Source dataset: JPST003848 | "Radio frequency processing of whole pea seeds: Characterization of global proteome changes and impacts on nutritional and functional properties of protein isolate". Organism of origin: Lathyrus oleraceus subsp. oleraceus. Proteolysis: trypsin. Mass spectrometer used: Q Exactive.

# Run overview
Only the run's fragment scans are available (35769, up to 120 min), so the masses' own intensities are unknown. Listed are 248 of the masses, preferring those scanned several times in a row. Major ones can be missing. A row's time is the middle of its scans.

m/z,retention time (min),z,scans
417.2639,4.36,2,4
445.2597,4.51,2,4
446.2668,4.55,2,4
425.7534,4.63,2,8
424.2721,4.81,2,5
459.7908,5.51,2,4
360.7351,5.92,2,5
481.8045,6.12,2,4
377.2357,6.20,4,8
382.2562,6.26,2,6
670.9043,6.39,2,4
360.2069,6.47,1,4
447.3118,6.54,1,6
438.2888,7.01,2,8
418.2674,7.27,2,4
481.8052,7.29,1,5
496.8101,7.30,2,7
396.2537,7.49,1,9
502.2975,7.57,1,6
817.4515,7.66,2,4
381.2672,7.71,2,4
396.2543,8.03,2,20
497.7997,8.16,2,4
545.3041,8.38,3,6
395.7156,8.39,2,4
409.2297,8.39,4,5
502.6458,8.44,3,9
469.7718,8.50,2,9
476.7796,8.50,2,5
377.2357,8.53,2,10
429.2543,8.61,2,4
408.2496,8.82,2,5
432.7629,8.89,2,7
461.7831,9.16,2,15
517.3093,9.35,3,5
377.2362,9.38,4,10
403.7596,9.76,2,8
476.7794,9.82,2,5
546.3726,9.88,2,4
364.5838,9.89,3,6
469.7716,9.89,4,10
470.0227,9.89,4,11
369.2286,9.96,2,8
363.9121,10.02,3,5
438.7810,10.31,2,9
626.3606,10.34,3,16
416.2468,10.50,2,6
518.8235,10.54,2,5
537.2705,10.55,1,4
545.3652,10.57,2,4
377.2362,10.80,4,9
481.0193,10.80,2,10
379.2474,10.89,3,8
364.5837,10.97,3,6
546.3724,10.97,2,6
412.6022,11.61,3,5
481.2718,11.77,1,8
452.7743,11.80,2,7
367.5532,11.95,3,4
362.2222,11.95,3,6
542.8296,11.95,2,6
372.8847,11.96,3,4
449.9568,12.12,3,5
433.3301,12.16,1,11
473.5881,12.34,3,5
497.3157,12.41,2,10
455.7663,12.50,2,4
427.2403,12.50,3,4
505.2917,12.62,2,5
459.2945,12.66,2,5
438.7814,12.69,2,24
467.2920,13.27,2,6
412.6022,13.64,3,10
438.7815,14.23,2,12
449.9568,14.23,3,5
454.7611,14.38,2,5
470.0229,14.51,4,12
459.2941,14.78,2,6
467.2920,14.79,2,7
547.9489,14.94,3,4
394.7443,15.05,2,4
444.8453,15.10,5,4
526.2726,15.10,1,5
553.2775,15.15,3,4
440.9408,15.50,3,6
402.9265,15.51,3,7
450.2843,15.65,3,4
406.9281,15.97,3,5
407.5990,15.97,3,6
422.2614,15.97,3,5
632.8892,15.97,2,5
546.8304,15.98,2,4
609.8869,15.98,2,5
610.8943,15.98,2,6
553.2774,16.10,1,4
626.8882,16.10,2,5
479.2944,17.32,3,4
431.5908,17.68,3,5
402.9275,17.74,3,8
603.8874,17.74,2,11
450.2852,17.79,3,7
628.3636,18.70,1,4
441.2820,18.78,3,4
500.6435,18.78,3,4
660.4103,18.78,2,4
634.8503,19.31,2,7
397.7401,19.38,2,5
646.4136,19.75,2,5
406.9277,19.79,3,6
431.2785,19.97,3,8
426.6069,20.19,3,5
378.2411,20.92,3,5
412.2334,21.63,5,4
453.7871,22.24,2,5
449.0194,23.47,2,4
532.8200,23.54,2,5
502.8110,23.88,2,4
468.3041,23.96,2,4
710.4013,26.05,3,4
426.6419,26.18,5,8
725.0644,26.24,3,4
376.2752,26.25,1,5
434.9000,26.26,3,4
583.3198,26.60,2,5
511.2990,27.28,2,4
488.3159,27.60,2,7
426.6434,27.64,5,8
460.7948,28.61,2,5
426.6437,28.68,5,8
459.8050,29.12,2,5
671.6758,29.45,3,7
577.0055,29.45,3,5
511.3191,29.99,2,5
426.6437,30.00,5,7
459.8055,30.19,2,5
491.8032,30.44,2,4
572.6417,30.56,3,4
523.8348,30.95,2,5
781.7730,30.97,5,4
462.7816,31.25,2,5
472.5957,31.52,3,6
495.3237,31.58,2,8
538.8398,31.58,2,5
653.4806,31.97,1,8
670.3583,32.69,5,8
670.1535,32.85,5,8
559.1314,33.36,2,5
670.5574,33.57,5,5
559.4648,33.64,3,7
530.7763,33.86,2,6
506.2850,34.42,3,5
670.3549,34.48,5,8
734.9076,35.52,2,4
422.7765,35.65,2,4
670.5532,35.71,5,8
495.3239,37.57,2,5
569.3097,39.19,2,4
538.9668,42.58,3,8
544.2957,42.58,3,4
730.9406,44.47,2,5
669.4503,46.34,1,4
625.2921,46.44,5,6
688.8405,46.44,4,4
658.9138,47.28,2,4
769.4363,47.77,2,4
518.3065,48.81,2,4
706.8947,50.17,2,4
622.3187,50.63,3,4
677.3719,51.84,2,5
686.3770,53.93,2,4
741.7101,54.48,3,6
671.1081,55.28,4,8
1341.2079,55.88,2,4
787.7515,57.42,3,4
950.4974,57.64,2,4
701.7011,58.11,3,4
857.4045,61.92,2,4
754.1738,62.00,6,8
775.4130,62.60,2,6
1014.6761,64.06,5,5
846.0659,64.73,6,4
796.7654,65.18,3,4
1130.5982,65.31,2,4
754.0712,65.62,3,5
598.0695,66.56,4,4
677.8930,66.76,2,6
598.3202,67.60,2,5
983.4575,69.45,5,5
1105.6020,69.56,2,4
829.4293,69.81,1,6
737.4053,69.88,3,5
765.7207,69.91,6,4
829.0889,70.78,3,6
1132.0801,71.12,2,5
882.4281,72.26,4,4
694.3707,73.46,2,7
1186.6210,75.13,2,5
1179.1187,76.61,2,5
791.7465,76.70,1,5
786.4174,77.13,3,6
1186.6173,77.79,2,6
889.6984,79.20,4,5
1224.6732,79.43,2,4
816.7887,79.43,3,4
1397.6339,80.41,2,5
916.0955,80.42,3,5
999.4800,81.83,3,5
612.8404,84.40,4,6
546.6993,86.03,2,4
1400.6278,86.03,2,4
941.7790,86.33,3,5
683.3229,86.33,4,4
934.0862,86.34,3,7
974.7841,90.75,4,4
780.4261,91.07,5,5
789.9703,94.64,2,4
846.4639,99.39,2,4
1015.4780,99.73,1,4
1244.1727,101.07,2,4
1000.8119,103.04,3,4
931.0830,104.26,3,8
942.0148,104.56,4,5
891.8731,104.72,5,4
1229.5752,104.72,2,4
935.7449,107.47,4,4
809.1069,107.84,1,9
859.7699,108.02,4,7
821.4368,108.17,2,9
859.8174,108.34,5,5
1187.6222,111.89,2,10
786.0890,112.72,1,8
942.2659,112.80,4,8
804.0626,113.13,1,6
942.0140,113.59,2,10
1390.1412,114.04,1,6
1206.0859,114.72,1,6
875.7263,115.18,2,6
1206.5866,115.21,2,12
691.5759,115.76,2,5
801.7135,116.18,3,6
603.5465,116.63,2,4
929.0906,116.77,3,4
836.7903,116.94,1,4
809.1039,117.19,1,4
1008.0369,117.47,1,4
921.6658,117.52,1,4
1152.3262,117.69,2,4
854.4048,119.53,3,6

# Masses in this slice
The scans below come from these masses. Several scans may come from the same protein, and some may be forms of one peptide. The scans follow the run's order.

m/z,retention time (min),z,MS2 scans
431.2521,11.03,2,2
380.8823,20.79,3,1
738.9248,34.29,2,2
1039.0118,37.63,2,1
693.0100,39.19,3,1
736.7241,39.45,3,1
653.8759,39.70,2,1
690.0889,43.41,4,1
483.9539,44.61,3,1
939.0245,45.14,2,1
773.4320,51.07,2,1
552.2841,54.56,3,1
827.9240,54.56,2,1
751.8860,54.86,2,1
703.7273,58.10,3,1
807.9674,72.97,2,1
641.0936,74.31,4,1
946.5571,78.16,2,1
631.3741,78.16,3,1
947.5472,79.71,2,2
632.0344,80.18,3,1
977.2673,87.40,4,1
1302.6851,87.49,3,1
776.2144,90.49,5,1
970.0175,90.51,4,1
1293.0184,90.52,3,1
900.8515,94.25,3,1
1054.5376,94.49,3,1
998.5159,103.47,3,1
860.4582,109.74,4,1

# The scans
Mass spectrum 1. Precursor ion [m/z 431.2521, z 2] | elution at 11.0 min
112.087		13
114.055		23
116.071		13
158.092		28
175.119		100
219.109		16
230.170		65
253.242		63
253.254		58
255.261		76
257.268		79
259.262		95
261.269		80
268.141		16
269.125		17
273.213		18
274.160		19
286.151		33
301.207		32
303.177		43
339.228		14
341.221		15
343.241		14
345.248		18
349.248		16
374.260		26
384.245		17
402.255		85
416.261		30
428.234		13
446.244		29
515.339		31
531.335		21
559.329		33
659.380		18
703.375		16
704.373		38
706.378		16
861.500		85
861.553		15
Suggested sequence: not identified

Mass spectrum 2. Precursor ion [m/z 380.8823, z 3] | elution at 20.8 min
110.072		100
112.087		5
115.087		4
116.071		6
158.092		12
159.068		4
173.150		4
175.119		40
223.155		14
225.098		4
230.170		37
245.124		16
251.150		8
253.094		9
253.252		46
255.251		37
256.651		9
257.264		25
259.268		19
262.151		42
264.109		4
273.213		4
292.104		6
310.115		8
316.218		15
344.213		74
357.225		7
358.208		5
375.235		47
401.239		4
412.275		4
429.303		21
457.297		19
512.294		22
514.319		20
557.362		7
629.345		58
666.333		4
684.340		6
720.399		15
Suggested sequence: [+229.1629]-NIGDHISR
Estimated confidence: secure
Not ruled out: none
From: MPN domain-containing protein (KIW84_020152, A0A9D4Y6M4)
Interpreted peaks: immonium H (110.07), immonium R-NH3 (112.09), y1-NH3 (158.09), y1 (175.12), internal-HI-CO (223.16), internal-DH-CO (225.10), intact tag (230.17), y2-NH3 (245.12), internal-HI (251.15), internal-DH (253.09), y4^2+ (256.65), y2 (262.15), internal-GDH (310.12), a1 (316.22), b1 (344.21), y3-H2O (357.23), y3-NH3 (358.21), y3 (375.24), a2 (429.30), b2 (457.30), y4 (512.29), b3 (514.32), b4 (629.35), y6-H2O (666.33), y6 (684.34)

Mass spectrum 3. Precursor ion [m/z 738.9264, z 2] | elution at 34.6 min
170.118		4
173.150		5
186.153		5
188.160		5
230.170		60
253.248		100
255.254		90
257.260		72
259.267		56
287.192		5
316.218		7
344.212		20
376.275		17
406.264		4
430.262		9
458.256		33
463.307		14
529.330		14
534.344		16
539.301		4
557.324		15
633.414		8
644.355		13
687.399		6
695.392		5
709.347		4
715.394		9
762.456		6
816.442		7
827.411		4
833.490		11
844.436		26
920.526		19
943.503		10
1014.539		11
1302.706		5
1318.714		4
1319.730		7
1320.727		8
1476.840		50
Suggested sequence: [+229.1629]-NNVSAEVASK[+229.1629]
Estimated confidence: secure
Not ruled out: none
From: Triosephosphate isomerase, chloroplastic (KIW84_031555, A0A9D5B0R7)
Interpreted peaks: intact tag (230.17), a1 (316.22), b1 (344.21), y1 (376.28), a2 (430.26), b2 (458.26), y2 (463.31), a3 (529.33), y3 (534.34), b3 (557.32), y4 (633.41), b4 (644.36), a5 (687.40), b5 (715.39), y5 (762.46), a6 (816.44), b6-NH3 (827.41), y6 (833.49), b6 (844.44), y7 (920.53), b7 (943.50), b8 (1014.54), precursor (1476.84)

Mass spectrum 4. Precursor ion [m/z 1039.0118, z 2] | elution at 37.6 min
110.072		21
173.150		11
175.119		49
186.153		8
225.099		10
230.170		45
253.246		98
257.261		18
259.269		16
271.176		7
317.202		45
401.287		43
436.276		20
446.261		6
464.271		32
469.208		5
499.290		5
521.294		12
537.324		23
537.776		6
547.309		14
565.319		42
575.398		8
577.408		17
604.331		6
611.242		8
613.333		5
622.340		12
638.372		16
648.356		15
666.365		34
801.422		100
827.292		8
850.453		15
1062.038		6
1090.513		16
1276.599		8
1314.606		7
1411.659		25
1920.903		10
Suggested sequence: [+229.1629]-SFTTPSHSSDGGGNDIIR
Estimated confidence: secure
Not ruled out: none
From: Reticulon-like protein (KIW84_024830, A0A9D5B868)
Interpreted peaks: immonium H (110.07), y1 (175.12), internal-SH (225.10), intact tag (230.17), y2-NH3 (271.18), b1 (317.20), y3 (401.29), a2 (436.28), b2-H2O (446.26), b2 (464.27), y4-NH3 (499.29), a3 (537.32), b3-H2O (547.31), b3 (565.32), internal-PSHSSD (611.24), y5-NH3 (613.33), a4 (638.37), b4-H2O (648.36), b4 (666.37), y8 (801.42), b6 (850.45), y11 (1090.51), b10 (1276.60), y13 (1314.61), y14 (1411.66)

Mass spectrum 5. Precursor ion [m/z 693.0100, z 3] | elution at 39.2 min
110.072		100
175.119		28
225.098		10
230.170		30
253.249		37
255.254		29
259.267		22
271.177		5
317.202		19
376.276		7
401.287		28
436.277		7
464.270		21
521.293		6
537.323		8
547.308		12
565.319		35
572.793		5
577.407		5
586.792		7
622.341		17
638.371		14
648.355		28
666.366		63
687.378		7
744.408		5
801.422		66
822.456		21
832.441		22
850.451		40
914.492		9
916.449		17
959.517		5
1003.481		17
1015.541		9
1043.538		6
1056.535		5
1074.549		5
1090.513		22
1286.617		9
Same neutral mass as scan 4, in a different charge state, but 2 min later. The peaks in common include scan 4's b2, b3, b4, b6, y1, y3, y8 and y11.
Suggested sequence: [+229.1629]-SFTTPSHSSDGGGNDIIR
Estimated confidence: secure
Not ruled out: none
From: Reticulon-like protein (KIW84_024830, A0A9D5B868)
Interpreted peaks: immonium H (110.07), y1 (175.12), internal-SH (225.10), intact tag (230.17), y2-NH3 (271.18), b1 (317.20), y3 (401.29), a2 (436.28), b2 (464.27), a3 (537.32), b3-H2O (547.31), b3 (565.32), a4 (638.37), b4-H2O (648.36), b4 (666.37), y6 (687.38), y8 (801.42), a6 (822.46), b6-H2O (832.44), b6 (850.45), y9 (916.45), y10 (1003.48), b8-H2O (1056.54), b8 (1074.55), y11 (1090.51)

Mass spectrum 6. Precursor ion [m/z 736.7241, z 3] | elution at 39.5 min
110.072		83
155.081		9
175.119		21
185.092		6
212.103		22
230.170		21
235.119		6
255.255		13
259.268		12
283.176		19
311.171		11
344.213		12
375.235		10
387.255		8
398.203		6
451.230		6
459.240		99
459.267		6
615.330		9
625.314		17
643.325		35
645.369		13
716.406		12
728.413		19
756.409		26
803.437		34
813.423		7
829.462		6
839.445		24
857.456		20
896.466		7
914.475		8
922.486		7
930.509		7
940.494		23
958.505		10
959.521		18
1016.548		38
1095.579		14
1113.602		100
Suggested sequence: [+229.1629]-NDPSLTTHPGGVSASVAAAAR
Estimated confidence: secure
Not ruled out: none
From: SMP domain-containing protein (KIW84_063984, A0A9D5A5J4)
Interpreted peaks: immonium H (110.07), internal-PG (155.08), y1 (175.12), internal-PS (185.09), internal-PGG (212.10), intact tag (230.17), internal-HP (235.12), internal-PGGV (311.17), b1 (344.21), internal-PGGVS (398.20), b2 (459.24), y5 (459.27), a4 (615.33), b4 (643.33), y7 (645.37), y8 (716.41), a5 (728.41), b5 (756.41), y9 (803.44), a6 (829.46), b6-H2O (839.45), b6 (857.46), a7 (930.51), b7-H2O (940.49), b7 (958.51), y11 (959.52), y12 (1016.55), y13 (1113.60)

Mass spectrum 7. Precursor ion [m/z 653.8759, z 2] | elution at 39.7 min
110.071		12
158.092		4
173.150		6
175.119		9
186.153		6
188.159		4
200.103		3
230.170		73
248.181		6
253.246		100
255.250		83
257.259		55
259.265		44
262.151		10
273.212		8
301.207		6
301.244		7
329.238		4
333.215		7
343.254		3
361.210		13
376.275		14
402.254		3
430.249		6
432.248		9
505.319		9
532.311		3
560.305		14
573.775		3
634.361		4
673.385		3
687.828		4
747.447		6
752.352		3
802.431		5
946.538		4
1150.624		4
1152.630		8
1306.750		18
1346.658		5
Suggested sequence: [+229.1629]-MAQIEEK[+229.1629]
Estimated confidence: secure
Not ruled out: none
From: Glycosyltransferase (A0A1U9W136)
Interpreted peaks: intact tag (230.17), a1 (333.22), b1 (361.21), y1 (376.28), b2 (432.25), y2 (505.32), a3 (532.31), b3 (560.31), y3 (634.36), b4 (673.39), y4 (747.45), b5 (802.43), y6 (946.54), precursor (1306.75)

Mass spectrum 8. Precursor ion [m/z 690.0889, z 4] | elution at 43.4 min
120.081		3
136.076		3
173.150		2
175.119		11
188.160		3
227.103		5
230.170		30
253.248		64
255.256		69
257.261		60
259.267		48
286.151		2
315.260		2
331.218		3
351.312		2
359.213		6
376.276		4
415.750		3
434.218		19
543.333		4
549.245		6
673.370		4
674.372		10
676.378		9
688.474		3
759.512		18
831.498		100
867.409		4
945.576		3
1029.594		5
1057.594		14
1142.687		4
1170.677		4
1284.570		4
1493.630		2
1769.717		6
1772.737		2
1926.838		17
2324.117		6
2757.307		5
Suggested sequence: no reliable match

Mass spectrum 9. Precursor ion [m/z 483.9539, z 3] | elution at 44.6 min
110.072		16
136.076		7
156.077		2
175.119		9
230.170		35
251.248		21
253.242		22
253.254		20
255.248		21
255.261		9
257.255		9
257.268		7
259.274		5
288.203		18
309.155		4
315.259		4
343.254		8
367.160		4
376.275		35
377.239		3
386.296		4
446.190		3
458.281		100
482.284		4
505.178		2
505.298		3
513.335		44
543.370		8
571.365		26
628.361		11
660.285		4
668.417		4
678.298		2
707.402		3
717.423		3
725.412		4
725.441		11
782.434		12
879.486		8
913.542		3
Suggested sequence: [+229.1629]-LDIPGPDHK[+229.1629]
Estimated confidence: secure
Not ruled out: none
From: phosphoenolpyruvate carboxylase (KIW84_064879, A0A9D4WDV9)
Interpreted peaks: immonium H (110.07), intact tag (230.17), a1 (315.26), b1 (343.25), internal-PGPD (367.16), y1 (376.28), b2 (458.28), y2 (513.34), a3 (543.37), b3 (571.37), y3 (628.36), b4 (668.42), y4-H2O (707.40), y4 (725.41), b5 (725.44), y5 (782.43), y6 (879.49)

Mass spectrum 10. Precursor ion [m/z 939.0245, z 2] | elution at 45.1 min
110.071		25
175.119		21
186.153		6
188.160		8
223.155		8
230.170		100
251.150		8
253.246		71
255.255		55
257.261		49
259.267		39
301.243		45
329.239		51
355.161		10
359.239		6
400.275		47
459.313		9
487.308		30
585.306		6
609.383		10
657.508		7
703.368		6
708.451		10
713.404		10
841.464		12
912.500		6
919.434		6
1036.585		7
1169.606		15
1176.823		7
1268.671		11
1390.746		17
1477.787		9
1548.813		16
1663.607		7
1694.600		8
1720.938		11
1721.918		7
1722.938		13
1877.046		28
Suggested sequence: [+229.1629]-VASPEQAQEVHIALR
Estimated confidence: secure
Not ruled out: none
From: Triosephosphate isomerase, chloroplastic (KIW84_031555, A0A9D5B0R7)
Interpreted peaks: immonium H (110.07), y1 (175.12), internal-HI-CO (223.16), intact tag (230.17), internal-HI (251.15), a1 (301.24), b1 (329.24), internal-PEQ (355.16), y3 (359.24), b2 (400.28), a3 (459.31), b3 (487.31), y5 (609.38), b11^2+ (703.37), y6 (708.45), b5 (713.40), b6 (841.46), b7 (912.50), y9 (1036.59), b9 (1169.61), b10 (1268.67), y12 (1390.75), y13 (1477.79), y14 (1548.81), precursor (1877.05)

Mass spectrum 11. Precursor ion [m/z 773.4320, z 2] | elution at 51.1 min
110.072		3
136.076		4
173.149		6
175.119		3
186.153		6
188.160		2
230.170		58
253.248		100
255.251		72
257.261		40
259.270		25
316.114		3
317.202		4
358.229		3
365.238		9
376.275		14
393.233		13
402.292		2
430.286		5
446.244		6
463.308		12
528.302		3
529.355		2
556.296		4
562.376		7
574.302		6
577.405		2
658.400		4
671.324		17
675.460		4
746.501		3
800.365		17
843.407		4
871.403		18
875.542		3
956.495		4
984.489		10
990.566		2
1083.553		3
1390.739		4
Suggested sequence: [+229.1629]-YYDEALVSK[+229.1629]
Estimated confidence: secure
Not ruled out: none
From: phosphoenolpyruvate carboxylase (KIW84_064879, A0A9D4WDV9)
Interpreted peaks: immonium Y (136.08), intact tag (230.17), internal-DEA (316.11), a1 (365.24), y1 (376.28), b1 (393.23), y2 (463.31), a2 (528.30), b2 (556.30), y3 (562.38), b3 (671.32), y4 (675.46), y5 (746.50), b4 (800.37), a5 (843.41), b5 (871.40), y6 (875.54), a6 (956.50), b6 (984.49), y7 (990.57), b7 (1083.55)

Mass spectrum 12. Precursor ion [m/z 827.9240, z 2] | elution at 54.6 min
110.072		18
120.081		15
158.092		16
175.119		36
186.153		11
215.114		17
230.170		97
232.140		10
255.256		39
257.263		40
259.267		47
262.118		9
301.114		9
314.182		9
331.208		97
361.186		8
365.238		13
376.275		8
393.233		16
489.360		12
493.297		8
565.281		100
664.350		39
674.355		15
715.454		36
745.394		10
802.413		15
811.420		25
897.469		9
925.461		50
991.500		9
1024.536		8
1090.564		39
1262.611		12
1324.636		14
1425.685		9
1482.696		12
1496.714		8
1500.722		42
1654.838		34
Suggested sequence: [+229.1629]-YGDVFNVQGDVGR
Estimated confidence: secure
Not ruled out: none
From: SMP domain-containing protein (KIW84_063984, A0A9D5A5J4)
Interpreted peaks: immonium F (120.08), y1-NH3 (158.09), y1 (175.12), y2-NH3 (215.11), intact tag (230.17), y2 (232.14), internal-FN (262.12), internal-QGD (301.11), y3-NH3 (314.18), y3 (331.21), internal-VFN (361.19), a1 (365.24), b1 (393.23), b3 (565.28), b4 (664.35), b5 (811.42), a6 (897.47), b6 (925.46), y9 (991.50), b7 (1024.54), y10 (1090.56), y12 (1262.61), b10 (1324.64), precursor (1654.84)

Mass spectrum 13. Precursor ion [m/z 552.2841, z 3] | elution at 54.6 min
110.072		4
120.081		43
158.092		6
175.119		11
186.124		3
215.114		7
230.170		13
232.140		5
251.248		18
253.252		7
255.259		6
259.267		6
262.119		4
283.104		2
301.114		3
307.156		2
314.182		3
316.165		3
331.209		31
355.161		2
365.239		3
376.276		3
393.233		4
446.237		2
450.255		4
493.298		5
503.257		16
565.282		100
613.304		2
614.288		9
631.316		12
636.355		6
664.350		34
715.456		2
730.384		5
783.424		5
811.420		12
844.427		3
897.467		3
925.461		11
Same neutral mass as scan 12, at another charge and at about the same time. Recurring here: that scan's b1, b3, b4, b5, b6, y1, y2 and y3.
Suggested sequence: [+229.1629]-YGDVFNVQGDVGR
Estimated confidence: secure
Not ruled out: none
From: SMP domain-containing protein (KIW84_063984, A0A9D5A5J4)
Interpreted peaks: immonium F (120.08), y1-NH3 (158.09), y1 (175.12), y2-NH3 (215.11), intact tag (230.17), y2 (232.14), internal-FN (262.12), internal-QGD (301.11), y6-H2O^2+ (307.16), y3-NH3 (314.18), y6^2+ (316.17), y3 (331.21), a1 (365.24), b1 (393.23), y4 (446.24), b2 (450.26), y5 (503.26), b3 (565.28), y6-H2O (613.30), y6-NH3 (614.29), y6 (631.32), a4 (636.36), b4 (664.35), y7 (730.38), a5 (783.42), b5 (811.42), y8 (844.43), a6 (897.47), b6 (925.46)

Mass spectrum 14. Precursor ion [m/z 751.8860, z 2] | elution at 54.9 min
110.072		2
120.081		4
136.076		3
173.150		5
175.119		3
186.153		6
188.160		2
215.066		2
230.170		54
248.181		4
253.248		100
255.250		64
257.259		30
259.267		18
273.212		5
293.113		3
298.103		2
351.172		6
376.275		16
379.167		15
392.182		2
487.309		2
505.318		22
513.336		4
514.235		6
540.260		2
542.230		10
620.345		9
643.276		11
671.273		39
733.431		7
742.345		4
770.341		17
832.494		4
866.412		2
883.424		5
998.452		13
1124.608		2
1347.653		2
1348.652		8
Suggested sequence: [+229.1629]-C[+45.9877]YEVIDEK[+229.1629]
Estimated confidence: probable
Not ruled out: none
From: Reticulon-like protein (KIW84_024830, A0A9D5B868)
Interpreted peaks: immonium Y (136.08), intact tag (230.17), a1 (351.17), y1 (376.28), b1 (379.17), internal-YEV (392.18), y2-H2O (487.31), y2 (505.32), a2 (514.24), b2 (542.23), y3 (620.35), a3 (643.28), b3 (671.27), y4 (733.43), a4 (742.35), b4 (770.34), y5 (832.49), b5 (883.42), b6 (998.45), y7 (1124.61)

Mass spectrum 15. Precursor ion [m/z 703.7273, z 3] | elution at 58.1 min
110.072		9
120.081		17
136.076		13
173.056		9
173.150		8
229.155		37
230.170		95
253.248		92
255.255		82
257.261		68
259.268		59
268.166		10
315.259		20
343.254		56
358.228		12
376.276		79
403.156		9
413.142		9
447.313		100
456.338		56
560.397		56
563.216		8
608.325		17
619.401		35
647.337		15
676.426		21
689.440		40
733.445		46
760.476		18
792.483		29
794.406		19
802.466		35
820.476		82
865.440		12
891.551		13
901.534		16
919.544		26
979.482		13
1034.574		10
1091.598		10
Suggested sequence: [+229.1629]-IIYGGSVN[+0.9840]GGNSAELAK[+229.1629]
Estimated confidence: probable
Not ruled out: none
From: Triosephosphate isomerase, chloroplastic (KIW84_031555, A0A9D5B0R7)
Interpreted peaks: immonium Y (136.08), internal-N[+0.9840]G (173.06), intact tag (230.17), a1 (315.26), b1 (343.25), y1 (376.28), y2 (447.31), b2 (456.34), y3 (560.40), b3 (619.40), b4 (676.43), y4 (689.44), b5 (733.45), y5 (760.48), a6 (792.48), b6-H2O (802.47), b6 (820.48), a7 (891.55), b7-H2O (901.53), b7 (919.54), b8 (1034.57), b9 (1091.60)

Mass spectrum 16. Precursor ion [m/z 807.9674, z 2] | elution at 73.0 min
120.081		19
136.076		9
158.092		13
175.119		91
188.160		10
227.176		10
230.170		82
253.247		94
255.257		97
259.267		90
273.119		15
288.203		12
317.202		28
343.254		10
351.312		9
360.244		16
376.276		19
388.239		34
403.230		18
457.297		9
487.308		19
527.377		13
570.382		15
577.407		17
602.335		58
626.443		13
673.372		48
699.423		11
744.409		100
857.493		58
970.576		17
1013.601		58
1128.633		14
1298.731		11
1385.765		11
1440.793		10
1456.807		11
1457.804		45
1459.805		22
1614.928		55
Suggested sequence: [+229.1629]-SAVDAAILLEIDR
Estimated confidence: secure
Not ruled out: none
From: DUF1421 domain-containing protein (KIW84_011384, A0A9D5GUN4)
Interpreted peaks: y1-NH3 (158.09), y1 (175.12), internal-IL (227.18), intact tag (230.17), y2-NH3 (273.12), b1 (317.20), a2 (360.24), b2 (388.24), y3 (403.23), b3 (487.31), b4 (602.34), b5 (673.37), b6 (744.41), b7 (857.49), b8 (970.58), y9 (1013.60), y10 (1128.63), y12 (1298.73), precursor (1614.93)

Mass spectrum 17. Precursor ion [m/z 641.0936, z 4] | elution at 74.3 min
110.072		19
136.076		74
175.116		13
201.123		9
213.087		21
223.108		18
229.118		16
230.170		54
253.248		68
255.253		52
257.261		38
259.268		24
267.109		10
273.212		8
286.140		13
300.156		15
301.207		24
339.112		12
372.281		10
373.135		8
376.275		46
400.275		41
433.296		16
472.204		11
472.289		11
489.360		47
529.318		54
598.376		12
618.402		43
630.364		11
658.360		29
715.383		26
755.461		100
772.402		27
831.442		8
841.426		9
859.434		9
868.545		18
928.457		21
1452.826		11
Suggested sequence: [+229.1629]-AVEEGGSSYGDIDALIHELK[+229.1629]
Estimated confidence: secure
Not ruled out: none
From: Glycosyltransferase (A0A1U9W136)
Interpreted peaks: immonium H (110.07), immonium Y (136.08), internal-VE-CO (201.12), internal-VE (229.12), intact tag (230.17), internal-HE (267.11), a1 (273.21), internal-GDI (286.14), internal-IDA (300.16), b1 (301.21), a2 (372.28), internal-EEGG (373.14), y1 (376.28), b2 (400.28), y2 (489.36), b3 (529.32), y3 (618.40), a4 (630.36), b4 (658.36), b5 (715.38), y4 (755.46), b6 (772.40), a7 (831.44), b7-H2O (841.43), b7 (859.43), y5 (868.55), b8-H2O (928.46), y11 (1452.83)

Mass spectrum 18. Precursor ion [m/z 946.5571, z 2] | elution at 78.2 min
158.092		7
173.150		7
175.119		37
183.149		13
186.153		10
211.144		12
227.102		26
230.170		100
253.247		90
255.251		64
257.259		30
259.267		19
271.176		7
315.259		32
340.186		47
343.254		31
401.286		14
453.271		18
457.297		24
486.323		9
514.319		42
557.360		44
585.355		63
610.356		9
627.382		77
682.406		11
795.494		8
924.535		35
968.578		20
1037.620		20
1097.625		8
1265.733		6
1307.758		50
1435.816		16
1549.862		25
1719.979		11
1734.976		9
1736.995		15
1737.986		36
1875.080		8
Suggested sequence: [+229.1629]-INGAPIELVEPEILR
Estimated confidence: secure
Not ruled out: none
From: 40S ribosomal protein S16 (KIW84_010238, A0A9D4YMT2)
Interpreted peaks: y1-NH3 (158.09), y1 (175.12), internal-PI-CO (183.15), internal-PI (211.14), internal-EP (227.10), intact tag (230.17), y2-NH3 (271.18), a1 (315.26), internal-PIE (340.19), b1 (343.25), y3 (401.29), internal-PIEL (453.27), b2 (457.30), a3 (486.32), b3 (514.32), a4 (557.36), b4 (585.36), y5-NH3 (610.36), y5 (627.38), b5 (682.41), b6 (795.49), b7 (924.54), y8 (968.58), b8 (1037.62), y9 (1097.63), b10 (1265.73), y11 (1307.76), y13 (1435.82), y14 (1549.86)

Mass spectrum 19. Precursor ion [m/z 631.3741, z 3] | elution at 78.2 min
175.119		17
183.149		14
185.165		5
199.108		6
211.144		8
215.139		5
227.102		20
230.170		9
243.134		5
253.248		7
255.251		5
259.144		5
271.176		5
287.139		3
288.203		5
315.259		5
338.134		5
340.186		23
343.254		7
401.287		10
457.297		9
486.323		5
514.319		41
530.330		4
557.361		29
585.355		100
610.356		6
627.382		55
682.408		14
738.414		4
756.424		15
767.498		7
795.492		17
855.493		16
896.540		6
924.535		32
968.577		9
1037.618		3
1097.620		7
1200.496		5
The same neutral mass as scan 18, at another charge and at about the same time. Recurring here: that scan's b6, b7, b8, y1, y3, y5, y8 and y9.
Suggested sequence: [+229.1629]-INGAPIELVEPEILR
Estimated confidence: secure
Not ruled out: none
From: 40S ribosomal protein S16 (KIW84_010238, A0A9D4YMT2)
Interpreted peaks: y1 (175.12), internal-PI-CO (183.15), internal-EP-CO (199.11), internal-PI (211.14), internal-IE-CO (215.14), internal-EP (227.10), intact tag (230.17), internal-IE (243.13), y2-NH3 (271.18), y2 (288.20), a1 (315.26), internal-PIE (340.19), b1 (343.25), y3 (401.29), b2 (457.30), a3 (486.32), b3 (514.32), y4 (530.33), a4 (557.36), b4 (585.36), y5-NH3 (610.36), y5 (627.38), b5 (682.41), y6-H2O (738.41), y6 (756.42), a6 (767.50), b6 (795.49), y7 (855.49), a7 (896.54), b7 (924.54), y8 (968.58), b8 (1037.62), y9 (1097.62)

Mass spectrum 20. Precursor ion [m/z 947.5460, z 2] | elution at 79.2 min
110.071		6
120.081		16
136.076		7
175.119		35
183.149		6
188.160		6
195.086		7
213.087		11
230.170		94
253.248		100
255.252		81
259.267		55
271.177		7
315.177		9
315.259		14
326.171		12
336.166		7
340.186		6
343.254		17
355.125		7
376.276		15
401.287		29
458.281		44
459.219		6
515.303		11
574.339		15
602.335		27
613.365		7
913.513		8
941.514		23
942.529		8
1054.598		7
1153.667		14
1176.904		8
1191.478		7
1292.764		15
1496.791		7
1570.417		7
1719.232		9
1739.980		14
Suggested sequence: [+229.1629]-IN[+0.9840]GSPIELVQPDILR
Estimated confidence: secure
Not ruled out: none
From: a variant or close relative of 40S ribosomal protein S16 (KIW84_010238, A0A9D4YMT2)
Interpreted peaks: y1 (175.12), intact tag (230.17), y2-NH3 (271.18), a1 (315.26), internal-PDI (326.17), internal-PIE (340.19), b1 (343.25), y3 (401.29), b2 (458.28), b3 (515.30), a4 (574.34), b4 (602.34), y5 (613.37), a7 (913.51), b7 (941.51), b8 (1054.60), b9 (1153.67), y11 (1292.76)

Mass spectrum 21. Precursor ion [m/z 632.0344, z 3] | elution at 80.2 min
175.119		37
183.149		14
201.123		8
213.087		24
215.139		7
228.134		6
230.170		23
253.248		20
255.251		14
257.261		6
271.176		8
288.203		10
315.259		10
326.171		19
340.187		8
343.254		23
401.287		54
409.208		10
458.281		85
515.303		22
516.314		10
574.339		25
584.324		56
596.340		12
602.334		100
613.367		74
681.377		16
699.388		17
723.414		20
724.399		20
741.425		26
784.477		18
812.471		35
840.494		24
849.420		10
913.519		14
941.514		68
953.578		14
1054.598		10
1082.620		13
The same neutral mass as scan 20, in a different charge state. Recurring here: scan 20's b2, b3, b4, b7, b8, y1, y3 and y5.
Suggested sequence: [+229.1629]-IN[+0.9840]GSPIELVQPDILR
Estimated confidence: secure
Not ruled out: none
From: a variant or close relative of 40S ribosomal protein S16 (KIW84_010238, A0A9D4YMT2)
Interpreted peaks: y1 (175.12), internal-PD (213.09), internal-VQ (228.13), intact tag (230.17), y2-NH3 (271.18), y2 (288.20), a1 (315.26), internal-PDI (326.17), internal-PIE (340.19), b1 (343.25), y3 (401.29), b2 (458.28), b3 (515.30), y4 (516.31), a4 (574.34), b4-H2O (584.32), y5-NH3 (596.34), b4 (602.33), y5 (613.37), b5-H2O (681.38), b5 (699.39), y6-H2O (723.41), y6-NH3 (724.40), y6 (741.43), a6 (784.48), b6 (812.47), y7 (840.49), a7 (913.52), b7 (941.51), y8 (953.58), b8 (1054.60), y9 (1082.62)

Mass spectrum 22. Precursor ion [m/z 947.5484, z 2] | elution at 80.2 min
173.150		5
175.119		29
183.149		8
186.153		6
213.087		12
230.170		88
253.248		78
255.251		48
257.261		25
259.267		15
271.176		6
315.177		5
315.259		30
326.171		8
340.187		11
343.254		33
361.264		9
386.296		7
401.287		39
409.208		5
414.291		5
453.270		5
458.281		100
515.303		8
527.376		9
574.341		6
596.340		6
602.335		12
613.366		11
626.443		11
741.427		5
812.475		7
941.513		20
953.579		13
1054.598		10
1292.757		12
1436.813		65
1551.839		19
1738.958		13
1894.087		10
Same neutral mass as scan 21, in a different charge state and at about the same time. Shared peaks include scan 21's b6, b7, b8, y1, y3, y5, y6 and y8.
Suggested sequence: [+229.1629]-IN[+0.9840]GSPIELVQPDILR
Estimated confidence: secure
Not ruled out: none
From: a variant or close relative of 40S ribosomal protein S16 (KIW84_010238, A0A9D4YMT2)
Interpreted peaks: y1 (175.12), internal-PD (213.09), intact tag (230.17), y2-NH3 (271.18), a1 (315.26), internal-PDI (326.17), internal-PIE (340.19), b1 (343.25), y3 (401.29), internal-PIEL (453.27), b2 (458.28), b3 (515.30), a4 (574.34), y5-NH3 (596.34), b4 (602.34), y5 (613.37), y6 (741.43), b6 (812.48), b7 (941.51), y8 (953.58), b8 (1054.60), y11 (1292.76), y13 (1436.81), y14 (1551.84), precursor (1894.09)

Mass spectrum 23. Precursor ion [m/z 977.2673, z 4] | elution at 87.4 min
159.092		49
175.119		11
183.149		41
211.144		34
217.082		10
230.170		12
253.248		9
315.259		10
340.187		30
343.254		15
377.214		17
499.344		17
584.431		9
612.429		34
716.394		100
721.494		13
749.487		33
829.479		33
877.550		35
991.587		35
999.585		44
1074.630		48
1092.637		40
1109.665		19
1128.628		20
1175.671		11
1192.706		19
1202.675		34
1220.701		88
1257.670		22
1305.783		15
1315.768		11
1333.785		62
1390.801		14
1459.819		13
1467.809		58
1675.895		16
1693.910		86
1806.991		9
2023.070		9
Suggested sequence: [+229.1629]-IVGLHQNTQIGSTDITDTWEPLEEGLLPLETTR
Estimated confidence: secure
Not ruled out: none
From: DNA/RNA-binding protein Alba-like domain-containing protein (KIW84_052054, A0A9D5AGX4)
Interpreted peaks: immonium W (159.09), y1 (175.12), internal-PL-CO (183.15), internal-PL (211.14), internal-TD (217.08), intact tag (230.17), a1 (315.26), internal-EPL (340.19), b1 (343.25), y3 (377.21), b3 (499.34), a4 (584.43), b4 (612.43), y6 (716.39), a5 (721.49), b5 (749.49), y7 (829.48), b6 (877.55), b7 (991.59), y9 (999.59), b8-H2O (1074.63), b8 (1092.64), y10 (1128.63), a9 (1192.71), b9-H2O (1202.68), b9 (1220.70), y11 (1257.67), a10 (1305.78), b10-H2O (1315.77), b10 (1333.79), b11 (1390.80), b12-H2O (1459.82), y13 (1467.81), b14-H2O (1675.90), b14 (1693.91), b15 (1806.99), b17 (2023.07)

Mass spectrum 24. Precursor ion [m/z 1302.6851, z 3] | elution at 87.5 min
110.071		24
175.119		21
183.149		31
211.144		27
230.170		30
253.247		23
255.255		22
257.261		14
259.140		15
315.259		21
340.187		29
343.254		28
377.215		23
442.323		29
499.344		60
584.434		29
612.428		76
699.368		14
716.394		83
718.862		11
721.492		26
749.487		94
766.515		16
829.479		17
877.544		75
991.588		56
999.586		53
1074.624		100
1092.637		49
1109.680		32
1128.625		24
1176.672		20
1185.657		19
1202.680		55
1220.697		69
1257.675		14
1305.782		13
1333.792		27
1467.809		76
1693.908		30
Same neutral mass as scan 23, at another charge and at about the same time. The peaks in common include scan 23's y1, y3, y6, y7, y9, y10, y11 and y13.
Suggested sequence: [+229.1629]-IVGLHQNTQIGSTDITDTWEPLEEGLLPLETTR
Estimated confidence: secure
Not ruled out: none
From: DNA/RNA-binding protein Alba-like domain-containing protein (KIW84_052054, A0A9D5AGX4)
Interpreted peaks: immonium H (110.07), y1 (175.12), internal-PL-CO (183.15), internal-PL (211.14), intact tag (230.17), y2-NH3 (259.14), a1 (315.26), internal-EPL (340.19), b1 (343.25), y3 (377.22), b2 (442.32), b3 (499.34), a4 (584.43), b4 (612.43), y6-NH3 (699.37), y6 (716.39), a5 (721.49), b5 (749.49), y7 (829.48), b6 (877.54), b7 (991.59), y9 (999.59), b8-H2O (1074.62), b8 (1092.64), y10 (1128.63), b9-H2O (1202.68), b9 (1220.70), y11 (1257.68), y13 (1467.81), b14 (1693.91)

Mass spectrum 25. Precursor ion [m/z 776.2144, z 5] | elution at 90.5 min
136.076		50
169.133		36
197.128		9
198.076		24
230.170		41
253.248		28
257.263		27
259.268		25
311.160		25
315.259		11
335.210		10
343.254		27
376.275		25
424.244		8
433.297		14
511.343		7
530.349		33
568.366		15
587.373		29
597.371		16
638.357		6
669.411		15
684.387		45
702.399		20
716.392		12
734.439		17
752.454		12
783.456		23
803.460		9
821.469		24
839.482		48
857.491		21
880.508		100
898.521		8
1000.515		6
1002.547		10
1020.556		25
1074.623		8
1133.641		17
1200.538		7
Suggested sequence: [+229.1629]-IVGLHQNTVIGSTDITDTWEPLEEGLLPLETTR
Estimated confidence: uncertain
Not ruled out: [+229.1629]-RVM[+15.9949]QTWLPASTALLEMMIFHLPSPSTAQRYR (outside chance)
The fragments do not clearly separate these candidates.
From: a variant or close relative of DNA/RNA-binding protein Alba-like domain-containing protein (KIW84_052054, A0A9D5AGX4), if the peptide is right
Interpreted peaks (top candidate): intact tag (230.17), a1 (315.26), b1 (343.25), y6 (716.39), b15-H2O^2+ (880.51), b8-H2O (1074.62)

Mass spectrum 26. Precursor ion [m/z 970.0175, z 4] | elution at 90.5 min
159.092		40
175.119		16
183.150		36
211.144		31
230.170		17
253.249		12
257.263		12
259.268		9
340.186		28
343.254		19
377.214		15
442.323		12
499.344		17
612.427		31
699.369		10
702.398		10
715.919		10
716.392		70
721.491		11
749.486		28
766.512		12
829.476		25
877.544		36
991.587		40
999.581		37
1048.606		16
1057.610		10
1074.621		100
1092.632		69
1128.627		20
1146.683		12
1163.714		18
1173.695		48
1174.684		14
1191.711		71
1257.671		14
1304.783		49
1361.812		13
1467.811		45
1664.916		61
Suggested sequence: [+229.1629]-IVGLHQNTVIGSTDITDTWEPLEEGLLPLETTR
Estimated confidence: secure
Not ruled out: none
From: a variant or close relative of DNA/RNA-binding protein Alba-like domain-containing protein (KIW84_052054, A0A9D5AGX4)
Interpreted peaks: immonium W (159.09), y1 (175.12), internal-PL-CO (183.15), internal-PL (211.14), intact tag (230.17), internal-EPL (340.19), b1 (343.25), y3 (377.21), b2 (442.32), b3 (499.34), b4 (612.43), y6-NH3 (699.37), b12-H2O^2+ (715.92), y6 (716.39), a5 (721.49), b5 (749.49), y7 (829.48), b6 (877.54), b7 (991.59), y9 (999.58), b8-H2O (1074.62), b8 (1092.63), y10 (1128.63), a9 (1163.71), b9-H2O (1173.70), b9-NH3 (1174.68), b9 (1191.71), y11 (1257.67), b10 (1304.78), b11 (1361.81), y13 (1467.81), b14 (1664.92)

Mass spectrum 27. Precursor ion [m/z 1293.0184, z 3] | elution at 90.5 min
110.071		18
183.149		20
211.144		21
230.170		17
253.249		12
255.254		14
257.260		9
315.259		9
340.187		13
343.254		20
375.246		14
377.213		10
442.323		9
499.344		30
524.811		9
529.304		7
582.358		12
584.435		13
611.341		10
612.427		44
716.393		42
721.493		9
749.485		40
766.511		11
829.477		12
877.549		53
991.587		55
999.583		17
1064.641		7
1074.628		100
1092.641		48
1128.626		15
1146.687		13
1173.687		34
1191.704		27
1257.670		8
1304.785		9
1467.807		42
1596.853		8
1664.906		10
The same neutral mass as scan 26, at another charge and at about the same time. Recurring here: that scan's b14, y3, y6, y7, y9, y10, y11 and y13.
Suggested sequence: [+229.1629]-IVGLHQNTVIGSTDITDTWEPLEEGLLPLETTR
Estimated confidence: secure
Not ruled out: none
From: a variant or close relative of DNA/RNA-binding protein Alba-like domain-containing protein (KIW84_052054, A0A9D5AGX4)
Interpreted peaks: immonium H (110.07), internal-PL-CO (183.15), internal-PL (211.14), intact tag (230.17), a1 (315.26), internal-EPL (340.19), b1 (343.25), b5^2+ (375.25), y3 (377.21), b2 (442.32), b3 (499.34), a4 (584.44), b4 (612.43), y6 (716.39), a5 (721.49), b5 (749.49), y7 (829.48), b6 (877.55), b7 (991.59), y9 (999.58), a8 (1064.64), b8-H2O (1074.63), b8 (1092.64), y10 (1128.63), b9-H2O (1173.69), b9 (1191.70), y11 (1257.67), b10 (1304.79), y13 (1467.81), y14 (1596.85), b14 (1664.91)

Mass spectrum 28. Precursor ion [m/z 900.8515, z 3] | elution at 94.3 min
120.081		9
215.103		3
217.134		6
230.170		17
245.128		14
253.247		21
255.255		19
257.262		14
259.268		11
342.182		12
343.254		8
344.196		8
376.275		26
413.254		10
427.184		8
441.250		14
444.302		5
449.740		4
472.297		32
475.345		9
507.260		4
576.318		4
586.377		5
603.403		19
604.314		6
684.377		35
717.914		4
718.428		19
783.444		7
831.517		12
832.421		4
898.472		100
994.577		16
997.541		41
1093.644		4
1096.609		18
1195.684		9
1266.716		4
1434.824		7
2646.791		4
Suggested sequence: [+229.1629]-LEPDVDVVVAPPFVYIDQVK[+229.1629]
Estimated confidence: secure
Not ruled out: none
From: Triosephosphate isomerase, chloroplastic (KIW84_031555, A0A9D5B0R7)
Interpreted peaks: immonium F (120.08), internal-DV (215.10), internal-PF-CO (217.13), intact tag (230.17), internal-PF (245.13), internal-PPF (342.18), b1 (343.25), internal-PFV (344.20), y1 (376.28), internal-PDVD (427.18), internal-PPFV (441.25), a2 (444.30), b2 (472.30), y2 (475.35), internal-PFVY (507.26), y3-NH3 (586.38), y3 (603.40), internal-PPFVY (604.31), b4 (684.38), y10^2+ (717.91), y4 (718.43), b5 (783.44), y5 (831.52), b6 (898.47), y6 (994.58), b7 (997.54), y7 (1093.64), b8 (1096.61), b9 (1195.68), b10 (1266.72), y10 (1434.82)

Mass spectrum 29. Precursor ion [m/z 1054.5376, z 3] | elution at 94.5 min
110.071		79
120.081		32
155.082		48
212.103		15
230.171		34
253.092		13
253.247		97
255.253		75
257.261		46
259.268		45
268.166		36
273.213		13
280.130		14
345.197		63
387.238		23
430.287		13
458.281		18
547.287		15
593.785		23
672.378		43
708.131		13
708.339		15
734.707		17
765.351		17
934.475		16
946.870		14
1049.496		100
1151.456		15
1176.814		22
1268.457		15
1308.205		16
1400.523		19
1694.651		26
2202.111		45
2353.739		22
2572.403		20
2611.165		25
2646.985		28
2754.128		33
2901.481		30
Suggested sequence: [+229.1629]-DIVDFDDHLDDISK[+229.1629]DWLNPGLFN
Estimated confidence: probable
Not ruled out: none
From: MPN domain-containing protein (KIW84_020152, A0A9D4Y6M4)
Interpreted peaks: immonium H (110.07), immonium F (120.08), intact tag (230.17), internal-PGL (268.17), y2 (280.13), b1 (345.20), a2 (430.29), b2 (458.28), y5 (547.29), b8^2+ (593.79), b4 (672.38), b11^2+ (765.35), b6 (934.48), b7 (1049.50), b15 (2202.11)

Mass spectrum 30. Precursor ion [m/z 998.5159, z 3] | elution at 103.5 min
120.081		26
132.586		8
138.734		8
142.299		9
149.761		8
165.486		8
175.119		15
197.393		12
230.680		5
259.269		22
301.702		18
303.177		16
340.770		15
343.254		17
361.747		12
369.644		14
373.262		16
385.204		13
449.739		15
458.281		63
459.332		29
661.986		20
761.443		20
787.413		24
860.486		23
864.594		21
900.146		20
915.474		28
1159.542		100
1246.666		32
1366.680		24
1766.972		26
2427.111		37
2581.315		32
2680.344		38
Suggested sequence: [+229.1629]-IN[+0.9840]GNASQEDVFTQIDASLTTLLEQR
Estimated confidence: probable
Not ruled out: none
From: adenylate kinase (KIW84_074714, A0A9D4VTI4)
Interpreted peaks: immonium F (120.08), y1 (175.12), y2 (303.18), b1 (343.25), b2 (458.28), b6 (787.41), y7 (860.49), b7 (915.47), b9 (1159.54), y11 (1246.67)

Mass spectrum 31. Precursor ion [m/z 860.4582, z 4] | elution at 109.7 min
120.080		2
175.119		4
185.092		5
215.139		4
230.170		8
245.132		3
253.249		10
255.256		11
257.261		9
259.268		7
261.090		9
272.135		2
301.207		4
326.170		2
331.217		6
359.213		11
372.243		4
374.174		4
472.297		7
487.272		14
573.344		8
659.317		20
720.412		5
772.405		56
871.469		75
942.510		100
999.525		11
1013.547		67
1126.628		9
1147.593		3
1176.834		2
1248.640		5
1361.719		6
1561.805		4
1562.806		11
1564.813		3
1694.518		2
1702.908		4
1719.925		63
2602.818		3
Suggested sequence: [+229.1629]-AQEDVVAAC[+45.9877]NDYGIK[+229.1629]VTLFHGRGGSIGR as its M+1 isotope
Estimated confidence: uncertain
Not ruled out: none
From: phosphoenolpyruvate carboxylase (KIW84_064879, A0A9D4WDV9), if the peptide is right
Interpreted peaks: immonium F (120.08), y1 (175.12), internal-TL (215.14), intact tag (230.17), b1 (301.21), b5 (772.41), b6 (871.47), b7 (942.51), b8 (1013.55), y21^2+ (1248.64)

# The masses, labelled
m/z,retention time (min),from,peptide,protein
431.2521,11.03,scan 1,unknown,-
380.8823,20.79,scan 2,[+229.1629]-NIGDHISR,MPN domain-containing protein (A0A9D4Y6M4)
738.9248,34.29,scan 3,[+229.1629]-NNVSAEVASK[+229.1629],"Triosephosphate isomerase, chloroplastic (A0A9D5B0R7)"
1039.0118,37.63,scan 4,[+229.1629]-SFTTPSHSSDGGGNDIIR,Reticulon-like protein (A0A9D5B868)
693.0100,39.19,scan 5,[+229.1629]-SFTTPSHSSDGGGNDIIR,Reticulon-like protein (A0A9D5B868)
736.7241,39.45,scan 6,[+229.1629]-NDPSLTTHPGGVSASVAAAAR,SMP domain-containing protein (A0A9D5A5J4)
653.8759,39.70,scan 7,[+229.1629]-MAQIEEK[+229.1629],Glycosyltransferase (A0A1U9W136)
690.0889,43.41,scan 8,unknown,-
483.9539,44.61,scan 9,[+229.1629]-LDIPGPDHK[+229.1629],phosphoenolpyruvate carboxylase (A0A9D4WDV9)
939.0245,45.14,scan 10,[+229.1629]-VASPEQAQEVHIALR,"Triosephosphate isomerase, chloroplastic (A0A9D5B0R7)"
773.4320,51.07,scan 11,[+229.1629]-YYDEALVSK[+229.1629],phosphoenolpyruvate carboxylase (A0A9D4WDV9)
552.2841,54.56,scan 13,[+229.1629]-YGDVFNVQGDVGR,SMP domain-containing protein (A0A9D5A5J4)
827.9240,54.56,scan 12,[+229.1629]-YGDVFNVQGDVGR,SMP domain-containing protein (A0A9D5A5J4)
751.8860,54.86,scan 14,[+229.1629]-C[+45.9877]YEVIDEK[+229.1629],Reticulon-like protein (A0A9D5B868)
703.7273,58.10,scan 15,[+229.1629]-IIYGGSVN[+0.9840]GGNSAELAK[+229.1629],"Triosephosphate isomerase, chloroplastic (A0A9D5B0R7)"
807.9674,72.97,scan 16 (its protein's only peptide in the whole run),[+229.1629]-SAVDAAILLEIDR,DUF1421 domain-containing protein (A0A9D5GUN4) (rests on one peptide)
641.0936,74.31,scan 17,[+229.1629]-AVEEGGSSYGDIDALIHELK[+229.1629],Glycosyltransferase (A0A1U9W136)
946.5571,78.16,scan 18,[+229.1629]-INGAPIELVEPEILR,40S ribosomal protein S16 (A0A9D4YMT2)
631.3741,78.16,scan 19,[+229.1629]-INGAPIELVEPEILR,40S ribosomal protein S16 (A0A9D4YMT2)
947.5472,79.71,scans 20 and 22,[+229.1629]-IN[+0.9840]GSPIELVQPDILR,a variant or close relative of 40S ribosomal protein S16 (A0A9D4YMT2)
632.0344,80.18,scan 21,[+229.1629]-IN[+0.9840]GSPIELVQPDILR,a variant or close relative of 40S ribosomal protein S16 (A0A9D4YMT2)
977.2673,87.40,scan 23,[+229.1629]-IVGLHQNTQIGSTDITDTWEPLEEGLLPLETTR,DNA/RNA-binding protein Alba-like domain-containing protein (A0A9D5AGX4)
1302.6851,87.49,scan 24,[+229.1629]-IVGLHQNTQIGSTDITDTWEPLEEGLLPLETTR,DNA/RNA-binding protein Alba-like domain-containing protein (A0A9D5AGX4)
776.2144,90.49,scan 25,[+229.1629]-IVGLHQNTVIGSTDITDTWEPLEEGLLPLETTR (uncertain),"a variant or close relative of DNA/RNA-binding protein Alba-like domain-containing protein (A0A9D5AGX4), if the peptide is right"
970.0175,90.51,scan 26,[+229.1629]-IVGLHQNTVIGSTDITDTWEPLEEGLLPLETTR,a variant or close relative of DNA/RNA-binding protein Alba-like domain-containing protein (A0A9D5AGX4)
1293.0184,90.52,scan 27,[+229.1629]-IVGLHQNTVIGSTDITDTWEPLEEGLLPLETTR,a variant or close relative of DNA/RNA-binding protein Alba-like domain-containing protein (A0A9D5AGX4)
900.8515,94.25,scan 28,[+229.1629]-LEPDVDVVVAPPFVYIDQVK[+229.1629],"Triosephosphate isomerase, chloroplastic (A0A9D5B0R7)"
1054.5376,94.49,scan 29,[+229.1629]-DIVDFDDHLDDISK[+229.1629]DWLNPGLFN,MPN domain-containing protein (A0A9D4Y6M4)
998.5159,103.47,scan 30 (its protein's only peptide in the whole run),[+229.1629]-IN[+0.9840]GNASQEDVFTQIDASLTTLLEQR,adenylate kinase (A0A9D4VTI4) (rests on one peptide)
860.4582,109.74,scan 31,[+229.1629]-AQEDVVAAC[+45.9877]NDYGIK[+229.1629]VTLFHGRGGSIGR as its M+1 isotope (uncertain),"phosphoenolpyruvate carboxylase (A0A9D4WDV9), if the peptide is right"

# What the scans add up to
- Scans 2 and 29: 2 peptides of MPN domain-containing protein (KIW84_020152, A0A9D4Y6M4). These scans cover residues 103-110 and 182-204 of its 204 residues.
- Scans 3, 10, 15 and 28: 4 peptides of Triosephosphate isomerase, chloroplastic (KIW84_031555, A0A9D5B0R7). These scans cover residues 89-108, 231-245, 250-259 and 262-278 of its 311 residues.
- Scans 4, 5 and 14: 2 peptides of Reticulon-like protein (KIW84_024830, A0A9D5B868). These scans cover residues 38-55 and 217-224 of its 240 residues.
- Scans 6, 12 and 13: 2 peptides of SMP domain-containing protein (KIW84_063984, A0A9D5A5J4). These scans cover residues 14-26 and 238-258 of its 265 residues.
- Scans 7 and 17: 2 peptides of Glycosyltransferase (A0A1U9W136). These scans cover residues 192-198 and 453-472 of its 480 residues.
- Scans 9 and 11: 2 peptides of phosphoenolpyruvate carboxylase (KIW84_064879, A0A9D4WDV9). These scans cover residues 369-377 and 943-951 of its 1040 residues. Scan 31 may belong here too.
- Scans 18, 19, 20, 21 and 22: 2 peptides of 40S ribosomal protein S16 (KIW84_010238, A0A9D4YMT2) or of its close relatives.
- Scans 23, 24, 26 and 27: 2 peptides of DNA/RNA-binding protein Alba-like domain-containing protein (KIW84_052054, A0A9D5AGX4) or of its close relatives. Scan 25 may belong here too.